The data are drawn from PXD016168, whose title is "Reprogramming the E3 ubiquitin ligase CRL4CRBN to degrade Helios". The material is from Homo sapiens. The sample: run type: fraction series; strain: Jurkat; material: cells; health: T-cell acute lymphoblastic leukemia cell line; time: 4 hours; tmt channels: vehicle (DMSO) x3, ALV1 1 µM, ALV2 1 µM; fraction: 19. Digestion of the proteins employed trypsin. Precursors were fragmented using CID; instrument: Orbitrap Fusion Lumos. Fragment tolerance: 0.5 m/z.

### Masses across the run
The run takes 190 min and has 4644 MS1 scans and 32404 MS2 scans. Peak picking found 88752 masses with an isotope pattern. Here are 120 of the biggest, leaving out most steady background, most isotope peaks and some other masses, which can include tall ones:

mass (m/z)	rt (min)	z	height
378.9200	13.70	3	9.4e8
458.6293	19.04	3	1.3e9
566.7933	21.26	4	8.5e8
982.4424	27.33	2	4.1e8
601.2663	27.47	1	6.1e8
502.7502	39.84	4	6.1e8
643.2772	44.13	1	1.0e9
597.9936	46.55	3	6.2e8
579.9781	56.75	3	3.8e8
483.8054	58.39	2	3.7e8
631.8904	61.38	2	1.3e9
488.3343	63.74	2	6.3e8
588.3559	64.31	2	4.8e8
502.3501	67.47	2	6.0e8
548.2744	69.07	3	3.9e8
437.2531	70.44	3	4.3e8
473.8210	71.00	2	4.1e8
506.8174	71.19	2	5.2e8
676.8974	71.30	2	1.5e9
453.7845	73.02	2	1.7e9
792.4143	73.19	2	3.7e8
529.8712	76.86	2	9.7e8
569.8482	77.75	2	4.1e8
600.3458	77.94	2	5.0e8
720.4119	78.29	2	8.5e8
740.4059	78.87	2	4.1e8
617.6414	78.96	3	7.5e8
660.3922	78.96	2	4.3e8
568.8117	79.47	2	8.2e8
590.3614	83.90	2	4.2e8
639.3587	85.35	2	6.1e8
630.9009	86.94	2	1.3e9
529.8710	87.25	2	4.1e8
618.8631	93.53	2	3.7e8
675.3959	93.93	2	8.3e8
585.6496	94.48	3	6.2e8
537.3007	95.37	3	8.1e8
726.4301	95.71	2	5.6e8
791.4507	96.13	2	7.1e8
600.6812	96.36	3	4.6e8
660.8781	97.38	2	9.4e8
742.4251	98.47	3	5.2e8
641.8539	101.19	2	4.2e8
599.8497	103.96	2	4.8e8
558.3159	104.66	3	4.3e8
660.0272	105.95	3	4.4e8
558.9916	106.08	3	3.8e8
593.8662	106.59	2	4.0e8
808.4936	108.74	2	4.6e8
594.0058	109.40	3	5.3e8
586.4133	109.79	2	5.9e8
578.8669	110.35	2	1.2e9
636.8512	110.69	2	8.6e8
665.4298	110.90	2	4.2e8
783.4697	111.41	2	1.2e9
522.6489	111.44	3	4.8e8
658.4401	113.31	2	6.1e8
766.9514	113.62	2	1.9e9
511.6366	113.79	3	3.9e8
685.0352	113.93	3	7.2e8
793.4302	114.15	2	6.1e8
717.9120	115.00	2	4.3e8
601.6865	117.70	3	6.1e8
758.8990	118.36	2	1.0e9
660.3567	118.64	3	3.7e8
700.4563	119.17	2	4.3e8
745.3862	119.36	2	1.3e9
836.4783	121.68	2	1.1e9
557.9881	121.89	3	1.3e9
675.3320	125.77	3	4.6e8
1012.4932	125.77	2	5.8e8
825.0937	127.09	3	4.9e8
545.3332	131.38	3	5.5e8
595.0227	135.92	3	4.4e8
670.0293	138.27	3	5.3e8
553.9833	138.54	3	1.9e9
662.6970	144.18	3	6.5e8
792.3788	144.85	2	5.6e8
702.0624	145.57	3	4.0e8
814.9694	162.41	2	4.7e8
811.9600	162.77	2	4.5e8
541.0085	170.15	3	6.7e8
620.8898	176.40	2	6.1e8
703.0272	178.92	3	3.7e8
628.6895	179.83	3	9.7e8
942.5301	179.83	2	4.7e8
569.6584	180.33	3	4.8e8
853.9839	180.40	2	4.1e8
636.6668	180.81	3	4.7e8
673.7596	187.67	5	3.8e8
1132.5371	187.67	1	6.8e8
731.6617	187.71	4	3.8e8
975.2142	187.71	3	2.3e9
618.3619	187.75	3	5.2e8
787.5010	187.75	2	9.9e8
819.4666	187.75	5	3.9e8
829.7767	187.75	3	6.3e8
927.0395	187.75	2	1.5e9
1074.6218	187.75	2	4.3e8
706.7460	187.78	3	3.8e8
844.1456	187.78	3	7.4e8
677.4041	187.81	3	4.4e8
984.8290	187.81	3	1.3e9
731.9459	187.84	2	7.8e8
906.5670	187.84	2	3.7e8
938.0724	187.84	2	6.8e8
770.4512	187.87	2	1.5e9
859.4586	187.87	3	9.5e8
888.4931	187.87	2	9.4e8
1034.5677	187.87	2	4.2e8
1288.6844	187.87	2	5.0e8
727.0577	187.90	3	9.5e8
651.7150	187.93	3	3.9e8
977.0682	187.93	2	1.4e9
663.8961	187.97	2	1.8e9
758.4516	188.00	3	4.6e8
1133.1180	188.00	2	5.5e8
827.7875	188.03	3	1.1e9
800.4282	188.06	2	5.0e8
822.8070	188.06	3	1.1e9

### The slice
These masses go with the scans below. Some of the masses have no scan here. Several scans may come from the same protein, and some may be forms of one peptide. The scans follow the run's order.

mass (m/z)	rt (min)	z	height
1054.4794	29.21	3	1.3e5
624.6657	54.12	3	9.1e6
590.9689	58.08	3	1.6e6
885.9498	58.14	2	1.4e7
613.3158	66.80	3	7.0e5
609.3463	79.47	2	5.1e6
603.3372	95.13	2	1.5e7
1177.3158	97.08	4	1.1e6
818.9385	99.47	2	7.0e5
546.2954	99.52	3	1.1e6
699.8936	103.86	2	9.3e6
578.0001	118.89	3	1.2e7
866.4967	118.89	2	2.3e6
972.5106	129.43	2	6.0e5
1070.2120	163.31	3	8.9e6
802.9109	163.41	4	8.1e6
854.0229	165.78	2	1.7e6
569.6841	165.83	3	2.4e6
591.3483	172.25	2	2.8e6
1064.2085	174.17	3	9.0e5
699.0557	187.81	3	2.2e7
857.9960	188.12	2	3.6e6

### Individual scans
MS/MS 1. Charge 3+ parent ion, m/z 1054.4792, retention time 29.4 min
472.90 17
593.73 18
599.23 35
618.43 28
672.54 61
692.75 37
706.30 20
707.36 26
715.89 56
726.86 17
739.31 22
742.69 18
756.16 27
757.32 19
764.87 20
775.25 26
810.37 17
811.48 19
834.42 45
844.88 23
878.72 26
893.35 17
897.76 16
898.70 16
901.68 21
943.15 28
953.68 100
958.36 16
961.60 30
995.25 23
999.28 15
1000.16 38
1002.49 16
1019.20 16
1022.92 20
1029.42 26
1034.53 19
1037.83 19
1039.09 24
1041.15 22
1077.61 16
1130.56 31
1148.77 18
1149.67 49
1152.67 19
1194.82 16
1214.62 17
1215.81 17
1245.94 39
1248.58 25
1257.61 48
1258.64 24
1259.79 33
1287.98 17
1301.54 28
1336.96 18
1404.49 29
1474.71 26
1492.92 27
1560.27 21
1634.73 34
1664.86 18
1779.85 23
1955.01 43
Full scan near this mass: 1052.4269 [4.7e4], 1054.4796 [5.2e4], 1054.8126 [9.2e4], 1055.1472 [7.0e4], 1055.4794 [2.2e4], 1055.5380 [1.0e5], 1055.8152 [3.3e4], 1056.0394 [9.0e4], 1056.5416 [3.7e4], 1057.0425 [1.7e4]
Top hit: [TMT6plex]-SNLETESSHQSVC[Carbamidomethyl]TDTSATSC[Carbamidomethyl]NC[Carbamidomethyl]K[TMT6plex] 0.90
From: Terminal uridylyltransferase 4 (TUT4, Q5TAX3)
Matched peaks: 764.87 is b12²⁺, 810.37 is y4, 844.88 is b13²⁺, 1077.61 is b8, 1194.82 is y19²⁺, 1214.62 is b9, 1215.81 is b9+i, 1257.61 is y9, 1258.64 is y9+i

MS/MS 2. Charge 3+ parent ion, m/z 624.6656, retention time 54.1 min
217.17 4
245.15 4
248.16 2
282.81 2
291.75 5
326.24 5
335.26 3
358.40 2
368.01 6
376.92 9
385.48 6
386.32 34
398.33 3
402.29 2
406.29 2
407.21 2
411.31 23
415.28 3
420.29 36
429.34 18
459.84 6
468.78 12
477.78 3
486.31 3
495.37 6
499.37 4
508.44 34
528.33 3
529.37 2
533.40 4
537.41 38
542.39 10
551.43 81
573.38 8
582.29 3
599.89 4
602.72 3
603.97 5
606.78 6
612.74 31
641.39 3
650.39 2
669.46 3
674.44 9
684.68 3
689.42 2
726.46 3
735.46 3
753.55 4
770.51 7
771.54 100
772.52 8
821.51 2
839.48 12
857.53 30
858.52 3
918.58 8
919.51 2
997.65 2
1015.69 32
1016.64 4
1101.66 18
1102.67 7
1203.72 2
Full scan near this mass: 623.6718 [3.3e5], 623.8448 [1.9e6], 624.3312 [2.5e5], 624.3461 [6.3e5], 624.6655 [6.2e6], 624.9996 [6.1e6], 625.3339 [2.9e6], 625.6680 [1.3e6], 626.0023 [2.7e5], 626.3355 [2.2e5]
Top hit: [TMT6plex]-QHSSTSPFPTSTPLR 0.99
From: Chromatin assembly factor 1 subunit A (CHAF1A, Q13111)
Matched peaks: 291.75 is b3²⁺, 335.26 is b4²⁺, 358.40 is b1, 376.92 is b5-H2O²⁺, 385.48 is y3, 386.32 is y7²⁺, 429.34 is b6²⁺, 459.84 is y8²⁺, 468.78 is b7-H2O²⁺, 477.78 is b7²⁺, 486.31 is y4, 495.37 is b2, 508.44 is y9²⁺, 542.39 is b8-H2O²⁺, 551.43 is b8²⁺, 573.38 is y5, 582.29 is b3, 599.89 is b9²⁺, 650.39 is b10²⁺, 669.46 is b4, 674.44 is y6, 735.46 is b12-H2O²⁺, 770.51 is b5, 771.54 is y7, 772.52 is y7+i, 839.48 is b6-H2O, 857.53 is b6, 858.52 is b6+i, 918.58 is y8, 919.51 is y8+i, 997.65 is y9-H2O, 1015.69 is y9, 1016.64 is y9+i, 1101.66 is b8, 1203.72 is y11

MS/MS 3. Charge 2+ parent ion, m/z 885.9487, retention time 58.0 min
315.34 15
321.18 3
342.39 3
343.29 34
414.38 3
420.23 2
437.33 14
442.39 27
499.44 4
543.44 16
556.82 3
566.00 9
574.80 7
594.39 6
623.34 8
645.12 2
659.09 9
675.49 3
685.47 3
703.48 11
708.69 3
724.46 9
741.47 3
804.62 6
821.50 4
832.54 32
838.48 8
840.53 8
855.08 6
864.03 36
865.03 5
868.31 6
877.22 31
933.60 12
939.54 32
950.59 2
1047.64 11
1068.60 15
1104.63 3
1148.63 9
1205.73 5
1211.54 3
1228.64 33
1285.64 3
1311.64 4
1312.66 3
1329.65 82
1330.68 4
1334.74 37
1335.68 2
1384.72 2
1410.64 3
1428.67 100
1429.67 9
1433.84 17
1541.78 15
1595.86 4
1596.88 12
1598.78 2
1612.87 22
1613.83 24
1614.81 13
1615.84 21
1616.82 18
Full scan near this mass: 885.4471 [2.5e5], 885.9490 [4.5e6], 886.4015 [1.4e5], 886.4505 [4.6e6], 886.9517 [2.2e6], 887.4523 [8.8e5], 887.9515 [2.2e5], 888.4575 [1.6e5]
Top hit: [TMT6plex]-IVTC[Carbamidomethyl]ETNTGEVYR 0.99
From: Small nuclear ribonucleoprotein Sm D3 (SNRPD3, P62318)
Matched peaks: 315.34 is a1, 321.18 is y2-NH3, 343.29 is b1, 414.38 is a2, 437.33 is y3, 442.39 is b2, 543.44 is b3, 623.34 is y5, 675.49 is a4, 685.47 is b4-H2O, 703.48 is b4, 724.46 is y6, 804.62 is a5, 821.50 is y7-NH3, 832.54 is b5, 838.48 is y7, 877.22 is parent-H2O²⁺, 933.60 is b6, 939.54 is y8, 1047.64 is b7, 1068.60 is y9, 1148.63 is b8, 1205.73 is b9, 1211.54 is y10-NH3, 1228.64 is y10, 1311.64 is y11-H2O, 1329.65 is y11, 1330.68 is y11+i, 1334.74 is b10, 1335.68 is b10+i, 1410.64 is y12-H2O, 1428.67 is y12, 1429.67 is y12+i, 1433.84 is b11, 1596.88 is b12

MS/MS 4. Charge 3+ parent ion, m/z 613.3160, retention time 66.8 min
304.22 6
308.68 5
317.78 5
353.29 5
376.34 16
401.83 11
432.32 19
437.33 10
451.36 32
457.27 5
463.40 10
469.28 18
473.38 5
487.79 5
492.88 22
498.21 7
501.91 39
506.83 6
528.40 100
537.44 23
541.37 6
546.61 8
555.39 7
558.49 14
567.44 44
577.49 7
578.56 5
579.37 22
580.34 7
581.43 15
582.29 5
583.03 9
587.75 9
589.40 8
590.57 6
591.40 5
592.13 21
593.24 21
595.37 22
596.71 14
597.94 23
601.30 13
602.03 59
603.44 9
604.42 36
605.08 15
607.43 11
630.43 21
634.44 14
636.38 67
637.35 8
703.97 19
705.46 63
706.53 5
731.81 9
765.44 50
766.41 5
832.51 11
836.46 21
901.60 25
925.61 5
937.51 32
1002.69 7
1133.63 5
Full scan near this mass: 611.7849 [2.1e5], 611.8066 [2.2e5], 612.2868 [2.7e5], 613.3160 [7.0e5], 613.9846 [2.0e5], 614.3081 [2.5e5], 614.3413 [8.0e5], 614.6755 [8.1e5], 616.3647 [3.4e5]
Top hit: [TMT6plex]-VASM[Oxidation]APVTAEGFQER 0.99
From: Cytoplasmic 60S subunit biogenesis factor ZNF622 (ZNF622, Q969S3)
Matched peaks: 304.22 is y2, 432.32 is y3, 451.36 is b7²⁺, 469.28 is y8²⁺ or b3-H2O, 492.88 is b8-H2O²⁺, 501.91 is b8²⁺, 528.40 is b9-H2O²⁺, 537.44 is b9²⁺, 558.49 is y10-H2O²⁺, 567.44 is y10²⁺, 579.37 is y4, 580.34 is y4+i, 602.03 is b10²⁺, 607.43 is parent-H2O³⁺, 630.43 is b11²⁺, 634.44 is b4, 636.38 is y5, 637.35 is y5+i, 703.97 is b12²⁺, 705.46 is b5, 706.53 is b5+i, 765.44 is y6, 766.41 is y6+i, 832.51 is b14²⁺, 836.46 is y7, 901.60 is b7, 937.51 is y8, 1002.69 is b8, 1133.63 is y10

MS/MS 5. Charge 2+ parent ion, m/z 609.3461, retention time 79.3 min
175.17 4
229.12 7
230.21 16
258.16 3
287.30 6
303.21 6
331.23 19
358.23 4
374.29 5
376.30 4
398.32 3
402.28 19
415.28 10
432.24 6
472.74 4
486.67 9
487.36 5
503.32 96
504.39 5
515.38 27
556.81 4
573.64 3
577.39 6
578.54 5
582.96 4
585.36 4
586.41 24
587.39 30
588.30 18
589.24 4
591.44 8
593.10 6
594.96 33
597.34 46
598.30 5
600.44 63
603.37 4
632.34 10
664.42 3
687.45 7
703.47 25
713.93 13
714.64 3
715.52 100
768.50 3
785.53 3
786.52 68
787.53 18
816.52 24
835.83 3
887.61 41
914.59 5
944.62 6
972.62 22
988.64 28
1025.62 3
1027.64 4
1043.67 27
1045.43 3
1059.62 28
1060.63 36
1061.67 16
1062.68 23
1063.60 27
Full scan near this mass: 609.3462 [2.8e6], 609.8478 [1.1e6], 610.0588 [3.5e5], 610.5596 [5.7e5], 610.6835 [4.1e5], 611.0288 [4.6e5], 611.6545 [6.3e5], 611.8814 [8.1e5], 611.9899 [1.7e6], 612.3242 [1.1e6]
Top hit: [TMT6plex]-TAIAEAWAR 0.99
From: Tubulin alpha-1A chain (TUBA1A, Q71U36) (or a close relative)
Matched peaks: 175.17 is y1, 229.12 is y2-NH3, 303.21 is a1, 331.23 is b1, 374.29 is a2, 402.28 is b2, 415.28 is y3-NH3, 432.24 is y3, 487.36 is a3, 503.32 is y4, 504.39 is y4+i, 515.38 is b3, 586.41 is b4, 600.44 is parent-H2O²⁺, 632.34 is y5, 687.45 is a5, 703.47 is y6, 715.52 is b5, 768.50 is b6-H2O, 786.52 is b6, 787.53 is b6+i, 816.52 is y7, 887.61 is y8, 944.62 is a7, 972.62 is b7, 1025.62 is b8-H2O, 1043.67 is b8

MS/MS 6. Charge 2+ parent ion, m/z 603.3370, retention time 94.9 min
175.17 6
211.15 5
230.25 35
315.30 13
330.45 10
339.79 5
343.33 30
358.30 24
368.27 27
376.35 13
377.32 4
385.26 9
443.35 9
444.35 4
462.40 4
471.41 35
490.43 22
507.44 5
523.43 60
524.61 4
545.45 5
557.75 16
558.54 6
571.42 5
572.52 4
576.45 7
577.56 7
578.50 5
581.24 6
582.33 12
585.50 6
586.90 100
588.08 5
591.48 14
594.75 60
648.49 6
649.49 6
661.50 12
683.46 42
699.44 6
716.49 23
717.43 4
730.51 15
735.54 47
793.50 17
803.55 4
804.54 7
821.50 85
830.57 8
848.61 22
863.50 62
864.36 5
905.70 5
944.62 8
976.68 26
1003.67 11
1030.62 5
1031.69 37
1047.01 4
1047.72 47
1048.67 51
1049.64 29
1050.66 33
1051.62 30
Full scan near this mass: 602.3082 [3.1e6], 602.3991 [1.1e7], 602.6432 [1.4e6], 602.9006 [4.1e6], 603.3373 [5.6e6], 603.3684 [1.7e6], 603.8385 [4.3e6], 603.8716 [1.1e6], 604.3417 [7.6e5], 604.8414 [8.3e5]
Top hit: [TMT6plex]-LFNGC[Carbamidomethyl]PLR 0.90
From: Mitogen-activated protein kinase kinase kinase kinase 1 (MAP4K1, Q92918)
Matched peaks: 175.17 is y1, 315.30 is a1, 343.33 is b1, 368.27 is y3-NH3, 385.26 is y3, 462.40 is a2, 490.43 is b2, 545.45 is y4, 576.45 is a3, 594.75 is parent-H2O²⁺, 661.50 is b4, 699.44 is y6-NH3, 716.49 is y6, 717.43 is y6+i, 793.50 is a5, 803.55 is b5-H2O, 804.54 is b5-NH3, 821.50 is b5, 863.50 is y7, 864.36 is y7+i, 1003.67 is a7, 1031.69 is b7

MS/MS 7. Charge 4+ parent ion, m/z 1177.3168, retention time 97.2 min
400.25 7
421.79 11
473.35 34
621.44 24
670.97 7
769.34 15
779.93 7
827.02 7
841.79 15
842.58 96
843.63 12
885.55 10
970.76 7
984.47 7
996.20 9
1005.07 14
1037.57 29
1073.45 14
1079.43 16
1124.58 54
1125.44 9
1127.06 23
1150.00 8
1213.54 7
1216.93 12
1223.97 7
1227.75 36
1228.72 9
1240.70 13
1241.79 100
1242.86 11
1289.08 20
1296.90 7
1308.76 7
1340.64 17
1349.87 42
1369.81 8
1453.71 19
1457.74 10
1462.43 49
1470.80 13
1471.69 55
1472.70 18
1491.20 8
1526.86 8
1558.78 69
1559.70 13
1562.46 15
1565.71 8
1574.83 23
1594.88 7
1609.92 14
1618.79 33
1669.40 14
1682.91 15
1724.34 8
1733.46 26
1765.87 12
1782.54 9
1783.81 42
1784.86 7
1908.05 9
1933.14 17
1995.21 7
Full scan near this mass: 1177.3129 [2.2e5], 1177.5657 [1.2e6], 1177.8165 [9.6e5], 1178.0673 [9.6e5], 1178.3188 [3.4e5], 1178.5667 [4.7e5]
Top hit: [TMT6plex]-QSSEC[Carbamidomethyl]SESPSYSPQPQPFPQNSSQSAAITQPSSQPGSQPK[TMT6plex] 0.90
From: Terminal uridylyltransferase 4 (TUT4, Q5TAX3)
Matched peaks: 421.79 is y6²⁺, 473.35 is y2, 621.44 is y10²⁺, 779.93 is b12²⁺, 842.58 is y6, 843.63 is y6+i, 970.76 is y7, 1005.07 is b16²⁺, 1037.57 is b7, 1124.58 is b8, 1125.44 is b8+i, 1127.06 is b18²⁺, 1227.75 is y22²⁺, 1241.79 is y10, 1242.86 is y10+i, 1296.90 is b21²⁺, 1308.76 is b10, 1349.87 is y24²⁺, 1369.81 is y11, 1453.71 is b11-H2O, 1462.43 is y26²⁺, 1470.80 is y12, 1471.69 is b11, 1472.70 is b11+i, 1491.20 is b25²⁺, 1558.78 is b12, 1559.70 is b12+i, 1562.46 is b27²⁺, 1574.83 is y28²⁺, 1618.79 is b28²⁺ or y29²⁺, 1669.40 is b29²⁺, 1724.34 is b30-H2O²⁺, 1733.46 is b30²⁺, 1765.87 is b14-H2O, 1783.81 is b14, 1784.86 is b14+i, 1933.14 is b34²⁺

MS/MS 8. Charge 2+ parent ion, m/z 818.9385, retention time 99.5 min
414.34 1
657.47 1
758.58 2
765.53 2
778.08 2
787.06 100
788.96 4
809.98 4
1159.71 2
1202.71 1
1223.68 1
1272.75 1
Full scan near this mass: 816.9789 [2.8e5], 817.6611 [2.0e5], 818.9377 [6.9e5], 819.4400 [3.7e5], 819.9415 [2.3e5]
Top hit: [TMT6plex]-ALGWTGSTGAALM[Oxidation]R 0.90
From: Cytoplasmic 60S subunit biogenesis factor ZNF622 (ZNF622, Q969S3)
Matched peaks: 414.34 is b2, 657.47 is b4, 758.58 is b5, 809.98 is parent-H2O²⁺, 1202.71 is b11, 1223.68 is y12

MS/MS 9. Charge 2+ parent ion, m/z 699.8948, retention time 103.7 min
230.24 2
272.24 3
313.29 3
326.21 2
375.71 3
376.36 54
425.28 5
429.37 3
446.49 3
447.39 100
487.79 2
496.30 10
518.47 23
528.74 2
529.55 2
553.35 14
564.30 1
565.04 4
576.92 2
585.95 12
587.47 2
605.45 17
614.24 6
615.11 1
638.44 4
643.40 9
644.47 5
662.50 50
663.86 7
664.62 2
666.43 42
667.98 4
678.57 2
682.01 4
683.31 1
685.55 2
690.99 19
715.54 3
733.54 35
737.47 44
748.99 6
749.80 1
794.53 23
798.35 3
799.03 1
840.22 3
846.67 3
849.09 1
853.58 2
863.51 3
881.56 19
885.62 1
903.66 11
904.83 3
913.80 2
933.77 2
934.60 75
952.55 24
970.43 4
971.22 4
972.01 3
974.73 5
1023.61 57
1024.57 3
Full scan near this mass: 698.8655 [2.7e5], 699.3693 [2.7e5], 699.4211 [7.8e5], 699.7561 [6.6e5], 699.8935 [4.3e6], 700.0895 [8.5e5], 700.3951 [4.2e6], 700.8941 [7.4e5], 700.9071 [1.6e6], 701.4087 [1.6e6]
Top hit: [Acetyl]-ADPVAGIAGSAAK[TMT6plex] 0.99
From: GAS2-like protein 1 (GAS2L1, Q99501)
Matched peaks: 326.21 is b3, 376.36 is y1, 425.28 is b4, 429.37 is y2-H2O, 447.39 is y2, 496.30 is b5, 518.47 is y3, 553.35 is b6, 585.95 is y11²⁺, 605.45 is y4, 638.44 is a7, 643.40 is y12²⁺, 662.50 is y5, 666.43 is b7, 690.99 is parent-H2O²⁺, 715.54 is y6-H2O, 733.54 is y6, 737.47 is b8, 794.53 is b9, 846.67 is y7, 863.51 is b10-H2O, 881.56 is b10, 885.62 is y8-H2O, 903.66 is y8, 904.83 is y8+i, 934.60 is b11-H2O, 952.55 is b11, 974.73 is y9, 1023.61 is b12, 1024.57 is b12+i

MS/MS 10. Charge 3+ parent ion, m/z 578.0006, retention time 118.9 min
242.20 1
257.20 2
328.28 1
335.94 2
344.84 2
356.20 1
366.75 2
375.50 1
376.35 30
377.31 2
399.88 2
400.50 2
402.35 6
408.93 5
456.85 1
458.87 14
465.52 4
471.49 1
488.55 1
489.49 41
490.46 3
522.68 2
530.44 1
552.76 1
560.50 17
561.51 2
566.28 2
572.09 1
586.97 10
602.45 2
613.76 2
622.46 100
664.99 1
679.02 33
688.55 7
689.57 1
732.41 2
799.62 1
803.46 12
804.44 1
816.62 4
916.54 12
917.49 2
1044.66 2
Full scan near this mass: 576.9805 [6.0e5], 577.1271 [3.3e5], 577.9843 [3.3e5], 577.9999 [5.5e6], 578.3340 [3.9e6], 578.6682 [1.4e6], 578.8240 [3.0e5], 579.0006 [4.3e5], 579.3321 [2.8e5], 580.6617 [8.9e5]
Top hit: [TMT6plex]-DAMNAAIQQAIK[TMT6plex] 0.99
From: Cytoplasmic 60S subunit biogenesis factor ZNF622 (ZNF622, Q969S3)
Matched peaks: 376.35 is y1, 377.31 is y1+i, 402.35 is b6²⁺, 408.93 is y5²⁺, 458.87 is b7²⁺, 465.52 is y6²⁺, 489.49 is y2, 490.46 is y2+i, 560.50 is y3, 561.51 is y3+i, 586.97 is b9²⁺, 622.46 is b10²⁺, 679.02 is b11²⁺, 688.55 is y4, 689.57 is y4+i, 803.46 is b6, 804.44 is b6+i, 816.62 is y5, 916.54 is b7, 917.49 is b7+i, 1044.66 is b8

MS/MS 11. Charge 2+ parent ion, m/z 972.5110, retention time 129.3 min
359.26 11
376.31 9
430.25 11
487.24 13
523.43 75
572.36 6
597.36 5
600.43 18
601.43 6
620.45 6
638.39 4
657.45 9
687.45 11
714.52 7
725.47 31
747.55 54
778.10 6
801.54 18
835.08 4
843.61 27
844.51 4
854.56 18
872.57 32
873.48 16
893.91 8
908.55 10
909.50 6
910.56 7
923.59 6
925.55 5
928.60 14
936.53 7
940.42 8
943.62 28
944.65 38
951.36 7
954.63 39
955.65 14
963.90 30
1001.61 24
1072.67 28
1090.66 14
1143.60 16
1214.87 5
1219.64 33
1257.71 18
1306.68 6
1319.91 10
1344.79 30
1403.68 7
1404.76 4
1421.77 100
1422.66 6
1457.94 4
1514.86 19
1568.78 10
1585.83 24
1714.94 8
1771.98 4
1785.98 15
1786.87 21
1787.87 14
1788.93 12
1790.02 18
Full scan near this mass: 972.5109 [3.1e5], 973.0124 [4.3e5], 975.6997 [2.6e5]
Top hit: [TMT6plex]-EAGLSNAAFESDFK[TMT6plex] 0.99
From: Kinesin-like protein KIF18A (KIF18A, Q8NI77)
Matched peaks: 359.26 is b1, 376.31 is y1, 430.25 is b2, 487.24 is b3, 523.43 is y2, 600.43 is b4, 601.43 is b4+i, 638.39 is y3, 687.45 is b5, 725.47 is y4, 801.54 is b6, 854.56 is y5, 872.57 is b7, 873.48 is b7+i, 925.55 is b8-H2O, 943.62 is b8, 963.90 is parent-H2O²⁺, 1001.61 is y6, 1072.67 is y7, 1090.66 is b9, 1143.60 is y8, 1219.64 is b10, 1257.71 is y9, 1306.68 is b11, 1344.79 is y10, 1403.68 is b12-H2O, 1421.77 is b12, 1422.66 is b12+i, 1457.94 is y11, 1514.86 is y12, 1568.78 is b13, 1585.83 is y13

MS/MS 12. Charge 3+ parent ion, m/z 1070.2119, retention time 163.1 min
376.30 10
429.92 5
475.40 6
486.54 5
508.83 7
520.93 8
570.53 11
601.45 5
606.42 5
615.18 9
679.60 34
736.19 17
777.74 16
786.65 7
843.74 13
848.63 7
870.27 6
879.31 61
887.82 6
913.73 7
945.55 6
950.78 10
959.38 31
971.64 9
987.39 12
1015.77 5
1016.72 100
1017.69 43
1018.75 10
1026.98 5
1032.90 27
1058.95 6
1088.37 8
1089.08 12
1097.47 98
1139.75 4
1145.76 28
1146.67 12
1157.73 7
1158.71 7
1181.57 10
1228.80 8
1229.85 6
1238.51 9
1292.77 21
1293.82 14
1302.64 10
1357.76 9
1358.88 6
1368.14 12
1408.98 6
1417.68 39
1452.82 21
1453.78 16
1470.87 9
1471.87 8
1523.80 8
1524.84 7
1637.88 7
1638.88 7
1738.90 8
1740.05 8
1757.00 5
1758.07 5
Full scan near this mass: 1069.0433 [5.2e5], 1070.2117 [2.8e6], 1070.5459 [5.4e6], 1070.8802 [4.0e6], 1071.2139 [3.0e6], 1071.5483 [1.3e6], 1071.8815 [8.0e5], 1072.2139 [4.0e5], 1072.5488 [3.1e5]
Top hit: [TMT6plex]-AYHEQLSVAEITNAC[Carbamidomethyl]FEPANQMVK[TMT6plex] 0.99
From: Tubulin alpha-1A chain (TUBA1A, Q71U36) (or a close relative)
Matched peaks: 376.30 is y1, 429.92 is b5²⁺, 475.40 is y2, 486.54 is b6²⁺, 508.83 is y7²⁺, 570.53 is b8-H2O²⁺, 601.45 is b3, 606.42 is y3, 615.18 is b9²⁺, 679.60 is b10²⁺, 736.19 is b11²⁺, 777.74 is b12-H2O²⁺, 786.65 is b12²⁺, 843.74 is b13²⁺, 848.63 is y5, 879.31 is b14²⁺, 959.38 is b15²⁺, 971.64 is b6, 1016.72 is y7, 1017.69 is y7+i, 1026.98 is y16²⁺, 1032.90 is b16²⁺, 1097.47 is b17²⁺, 1139.75 is b8-H2O, 1145.76 is y8 or b18²⁺, 1157.73 is b8, 1181.57 is b19²⁺, 1228.80 is b9, 1229.85 is b9+i, 1238.51 is b20²⁺, 1292.77 is y9, 1293.82 is y9+i, 1357.76 is b10, 1358.88 is b10+i, 1368.14 is b22²⁺, 1417.68 is b23²⁺, 1452.82 is y10, 1453.78 is y10+i, 1470.87 is b11, 1471.87 is b11+i, 1523.80 is y11, 1524.84 is y11+i, 1637.88 is y12, 1638.88 is y12+i, 1738.90 is y13, 1740.05 is y13+i, 1757.00 is b14, 1758.07 is b14+i

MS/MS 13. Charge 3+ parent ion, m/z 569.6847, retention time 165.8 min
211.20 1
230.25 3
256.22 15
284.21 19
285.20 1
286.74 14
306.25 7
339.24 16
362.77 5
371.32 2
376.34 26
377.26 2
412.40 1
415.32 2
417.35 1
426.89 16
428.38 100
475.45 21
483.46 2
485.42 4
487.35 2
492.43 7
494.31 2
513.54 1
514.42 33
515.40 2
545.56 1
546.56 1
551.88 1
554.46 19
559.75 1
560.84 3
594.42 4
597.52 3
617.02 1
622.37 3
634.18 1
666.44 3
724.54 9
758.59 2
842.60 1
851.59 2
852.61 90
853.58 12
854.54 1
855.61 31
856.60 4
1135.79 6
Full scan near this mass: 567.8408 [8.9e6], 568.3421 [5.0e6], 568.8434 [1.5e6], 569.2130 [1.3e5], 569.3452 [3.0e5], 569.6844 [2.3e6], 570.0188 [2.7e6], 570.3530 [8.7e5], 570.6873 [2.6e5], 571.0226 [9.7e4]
Top hit: [TMT6plex]-NGIPIQPWPVK[TMT6plex] 0.99
From: 2'-5'-oligoadenylate synthase 3 (OAS3, Q9Y6K5)
Matched peaks: 286.74 is y3²⁺, 306.25 is b4²⁺, 362.77 is b5²⁺, 376.34 is y1, 377.26 is y1+i, 426.89 is b6²⁺, 428.38 is y5²⁺, 475.45 is y2, 492.43 is y6²⁺, 514.42 is b3, 515.40 is b3+i, 554.46 is y3-H2O, 594.42 is b4-NH3, 597.52 is y8²⁺, 666.44 is b10²⁺, 724.54 is b5, 758.59 is y4, 852.61 is b6, 853.58 is b6+i, 855.61 is y5, 856.60 is y5+i, 1135.79 is b8

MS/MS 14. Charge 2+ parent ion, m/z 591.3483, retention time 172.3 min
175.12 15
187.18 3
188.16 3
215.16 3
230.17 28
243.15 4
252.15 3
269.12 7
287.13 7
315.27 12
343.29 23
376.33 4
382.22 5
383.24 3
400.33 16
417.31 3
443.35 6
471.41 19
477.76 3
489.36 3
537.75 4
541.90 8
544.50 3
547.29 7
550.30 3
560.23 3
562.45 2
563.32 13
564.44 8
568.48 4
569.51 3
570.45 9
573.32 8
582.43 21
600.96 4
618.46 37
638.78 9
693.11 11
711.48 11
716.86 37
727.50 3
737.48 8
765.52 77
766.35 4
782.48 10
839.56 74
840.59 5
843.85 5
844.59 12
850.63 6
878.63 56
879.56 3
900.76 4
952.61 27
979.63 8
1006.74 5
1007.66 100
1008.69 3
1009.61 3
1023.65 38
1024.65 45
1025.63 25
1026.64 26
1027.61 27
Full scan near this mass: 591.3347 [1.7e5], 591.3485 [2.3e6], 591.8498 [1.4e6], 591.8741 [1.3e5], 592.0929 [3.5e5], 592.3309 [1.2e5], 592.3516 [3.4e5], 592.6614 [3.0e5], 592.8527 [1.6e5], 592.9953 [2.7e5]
Top hit: [TMT6plex]-LGAFFLER 0.99
From: DNA replication complex GINS protein PSF3 (GINS3, Q9BRX5)
Matched peaks: 175.12 is y1, 287.13 is y2-NH3, 315.27 is a1, 343.29 is b1, 400.33 is b2, 417.31 is y3, 443.35 is a3, 471.41 is b3, 547.29 is y4-NH3, 582.43 is parent-H2O²⁺, 618.46 is b4, 711.48 is y5, 737.48 is a5, 765.52 is b5, 766.35 is b5+i, 782.48 is y6, 839.56 is y7, 840.59 is y7+i, 850.63 is a6, 878.63 is b6, 879.56 is b6+i, 979.63 is a7, 1007.66 is b7, 1008.69 is b7+i

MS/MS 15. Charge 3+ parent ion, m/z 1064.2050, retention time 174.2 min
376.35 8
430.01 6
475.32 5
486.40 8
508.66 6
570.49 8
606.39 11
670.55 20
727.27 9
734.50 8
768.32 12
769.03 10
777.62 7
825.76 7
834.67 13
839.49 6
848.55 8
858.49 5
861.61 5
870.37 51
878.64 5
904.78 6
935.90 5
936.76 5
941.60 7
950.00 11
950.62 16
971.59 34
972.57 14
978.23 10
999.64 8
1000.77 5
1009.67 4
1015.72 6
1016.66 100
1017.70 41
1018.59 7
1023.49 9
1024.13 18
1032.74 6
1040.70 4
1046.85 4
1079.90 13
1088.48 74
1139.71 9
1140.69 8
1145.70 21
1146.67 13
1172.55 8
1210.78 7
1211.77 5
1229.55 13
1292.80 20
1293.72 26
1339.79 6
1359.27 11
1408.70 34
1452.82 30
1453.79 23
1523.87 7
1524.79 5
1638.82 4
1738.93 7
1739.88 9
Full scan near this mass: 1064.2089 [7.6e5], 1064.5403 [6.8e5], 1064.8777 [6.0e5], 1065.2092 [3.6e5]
Against scan 12, this peptide measures about 18.02 Da lighter. The peaks in common include that scan's b6²⁺, y1, y2, y3, y5, y7, y9 and y11. Shifted by that mass, divided by the ion's charge: scan 12's b8 to 1139.71, b9 to 1210.78, b10 to 1339.79, b10²⁺ to 670.55, b12²⁺ to 777.62.
Top hit: [TMT6plex]-AYHEQLS[Dehydrated]VAEITNAC[Carbamidomethyl]FEPANQMVK[TMT6plex] 0.60; or [TMT6plex]-AYHEQLSVAE[Dehydrated]ITNAC[Carbamidomethyl]FEPANQMVK[TMT6plex] 0.15; or [TMT6plex]-AYHEQLSVAEIT[Dehydrated]NAC[Carbamidomethyl]FEPANQMVK[TMT6plex] 0.10
From: Tubulin alpha-1A chain (TUBA1A, Q71U36) (or a close relative)
Matched peaks (first sequence): 376.35 is y1, 430.01 is b5²⁺, 475.32 is y2, 486.40 is b6²⁺, 570.49 is b8²⁺, 606.39 is y3, 670.55 is b10²⁺, 727.27 is b11²⁺ or y10²⁺, 734.50 is y4, 777.62 is b12²⁺, 834.67 is b13²⁺, 848.55 is y5, 858.49 is b5, 870.37 is y13²⁺ or b14²⁺, 950.00 is b15²⁺, 971.59 is b6, 972.57 is b6+i, 999.64 is y7-NH3, 1000.77 is y7-NH3+i, 1016.66 is y7, 1017.70 is y7+i, 1023.49 is b16²⁺ or b7-NH3, 1040.70 is b7, 1088.48 is b17²⁺, 1139.71 is b8, 1140.69 is b8+i, 1145.70 is y8, 1146.67 is y8+i, 1210.78 is b9, 1211.77 is b9+i, 1229.55 is b20²⁺, 1292.80 is y9, 1339.79 is b10, 1452.82 is y10 or b11, 1523.87 is y11, 1524.79 is y11+i

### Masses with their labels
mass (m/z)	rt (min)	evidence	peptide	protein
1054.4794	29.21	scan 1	[TMT6plex]-SNLETESSHQSVC[Carbamidomethyl]TDTSATSC[Carbamidomethyl]NC[Carbamidomethyl]K[TMT6plex]	TUT4
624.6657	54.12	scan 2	[TMT6plex]-QHSSTSPFPTSTPLR	CHAF1A
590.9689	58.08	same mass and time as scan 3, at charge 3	[TMT6plex]-IVTC[Carbamidomethyl]ETNTGEVYR	SNRPD3
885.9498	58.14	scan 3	[TMT6plex]-IVTC[Carbamidomethyl]ETNTGEVYR	SNRPD3
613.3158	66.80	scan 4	[TMT6plex]-VASM[Oxidation]APVTAEGFQER	ZNF622
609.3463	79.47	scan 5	[TMT6plex]-TAIAEAWAR	TUBA1A (or a close relative)
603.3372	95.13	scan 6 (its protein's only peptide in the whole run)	[TMT6plex]-LFNGC[Carbamidomethyl]PLR	MAP4K1 (rests on one peptide)
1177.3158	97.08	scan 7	[TMT6plex]-QSSEC[Carbamidomethyl]SESPSYSPQPQPFPQNSSQSAAITQPSSQPGSQPK[TMT6plex]	TUT4
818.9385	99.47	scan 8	[TMT6plex]-ALGWTGSTGAALM[Oxidation]R	ZNF622
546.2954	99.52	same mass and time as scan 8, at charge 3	[TMT6plex]-ALGWTGSTGAALM[Oxidation]R	ZNF622
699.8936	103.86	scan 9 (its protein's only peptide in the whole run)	[Acetyl]-ADPVAGIAGSAAK[TMT6plex]	GAS2L1 (rests on one peptide)
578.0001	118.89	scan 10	[TMT6plex]-DAMNAAIQQAIK[TMT6plex]	ZNF622
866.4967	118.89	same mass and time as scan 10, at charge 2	[TMT6plex]-DAMNAAIQQAIK[TMT6plex]	ZNF622
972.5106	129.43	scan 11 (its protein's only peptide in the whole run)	[TMT6plex]-EAGLSNAAFESDFK[TMT6plex]	KIF18A (rests on one peptide)
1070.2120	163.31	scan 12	[TMT6plex]-AYHEQLSVAEITNAC[Carbamidomethyl]FEPANQMVK[TMT6plex]	TUBA1A (or a close relative)
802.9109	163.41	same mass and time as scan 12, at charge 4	[TMT6plex]-AYHEQLSVAEITNAC[Carbamidomethyl]FEPANQMVK[TMT6plex]	TUBA1A (or a close relative)
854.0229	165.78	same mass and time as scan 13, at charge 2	[TMT6plex]-NGIPIQPWPVK[TMT6plex]	OAS3
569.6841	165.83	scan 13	[TMT6plex]-NGIPIQPWPVK[TMT6plex]	OAS3
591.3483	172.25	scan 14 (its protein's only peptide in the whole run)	[TMT6plex]-LGAFFLER	GINS3 (rests on one peptide)
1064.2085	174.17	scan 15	[TMT6plex]-AYHEQLS[Dehydrated]VAEITNAC[Carbamidomethyl]FEPANQMVK[TMT6plex] (site uncertain)	TUBA1A (or a close relative)
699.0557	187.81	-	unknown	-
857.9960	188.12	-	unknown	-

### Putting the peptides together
- Scans 1 and 7: 2 peptides of Terminal uridylyltransferase 4 (TUT4, Q5TAX3). These scans cover residues 854-877 and 1416-1455 of its 1644 residues.
- Scans 4, 8 and 10: 3 peptides of Cytoplasmic 60S subunit biogenesis factor ZNF622 (ZNF622, Q969S3). These scans cover residues 36-50, 126-137 and 428-441 of its 477 residues.
- Scans 5, 12 and 15: 2 peptides of Tubulin alpha-1A chain (TUBA1A, Q71U36). These scans cover residues 281-304 and 382-390 of its 451 residues. Each could also come from a close relative.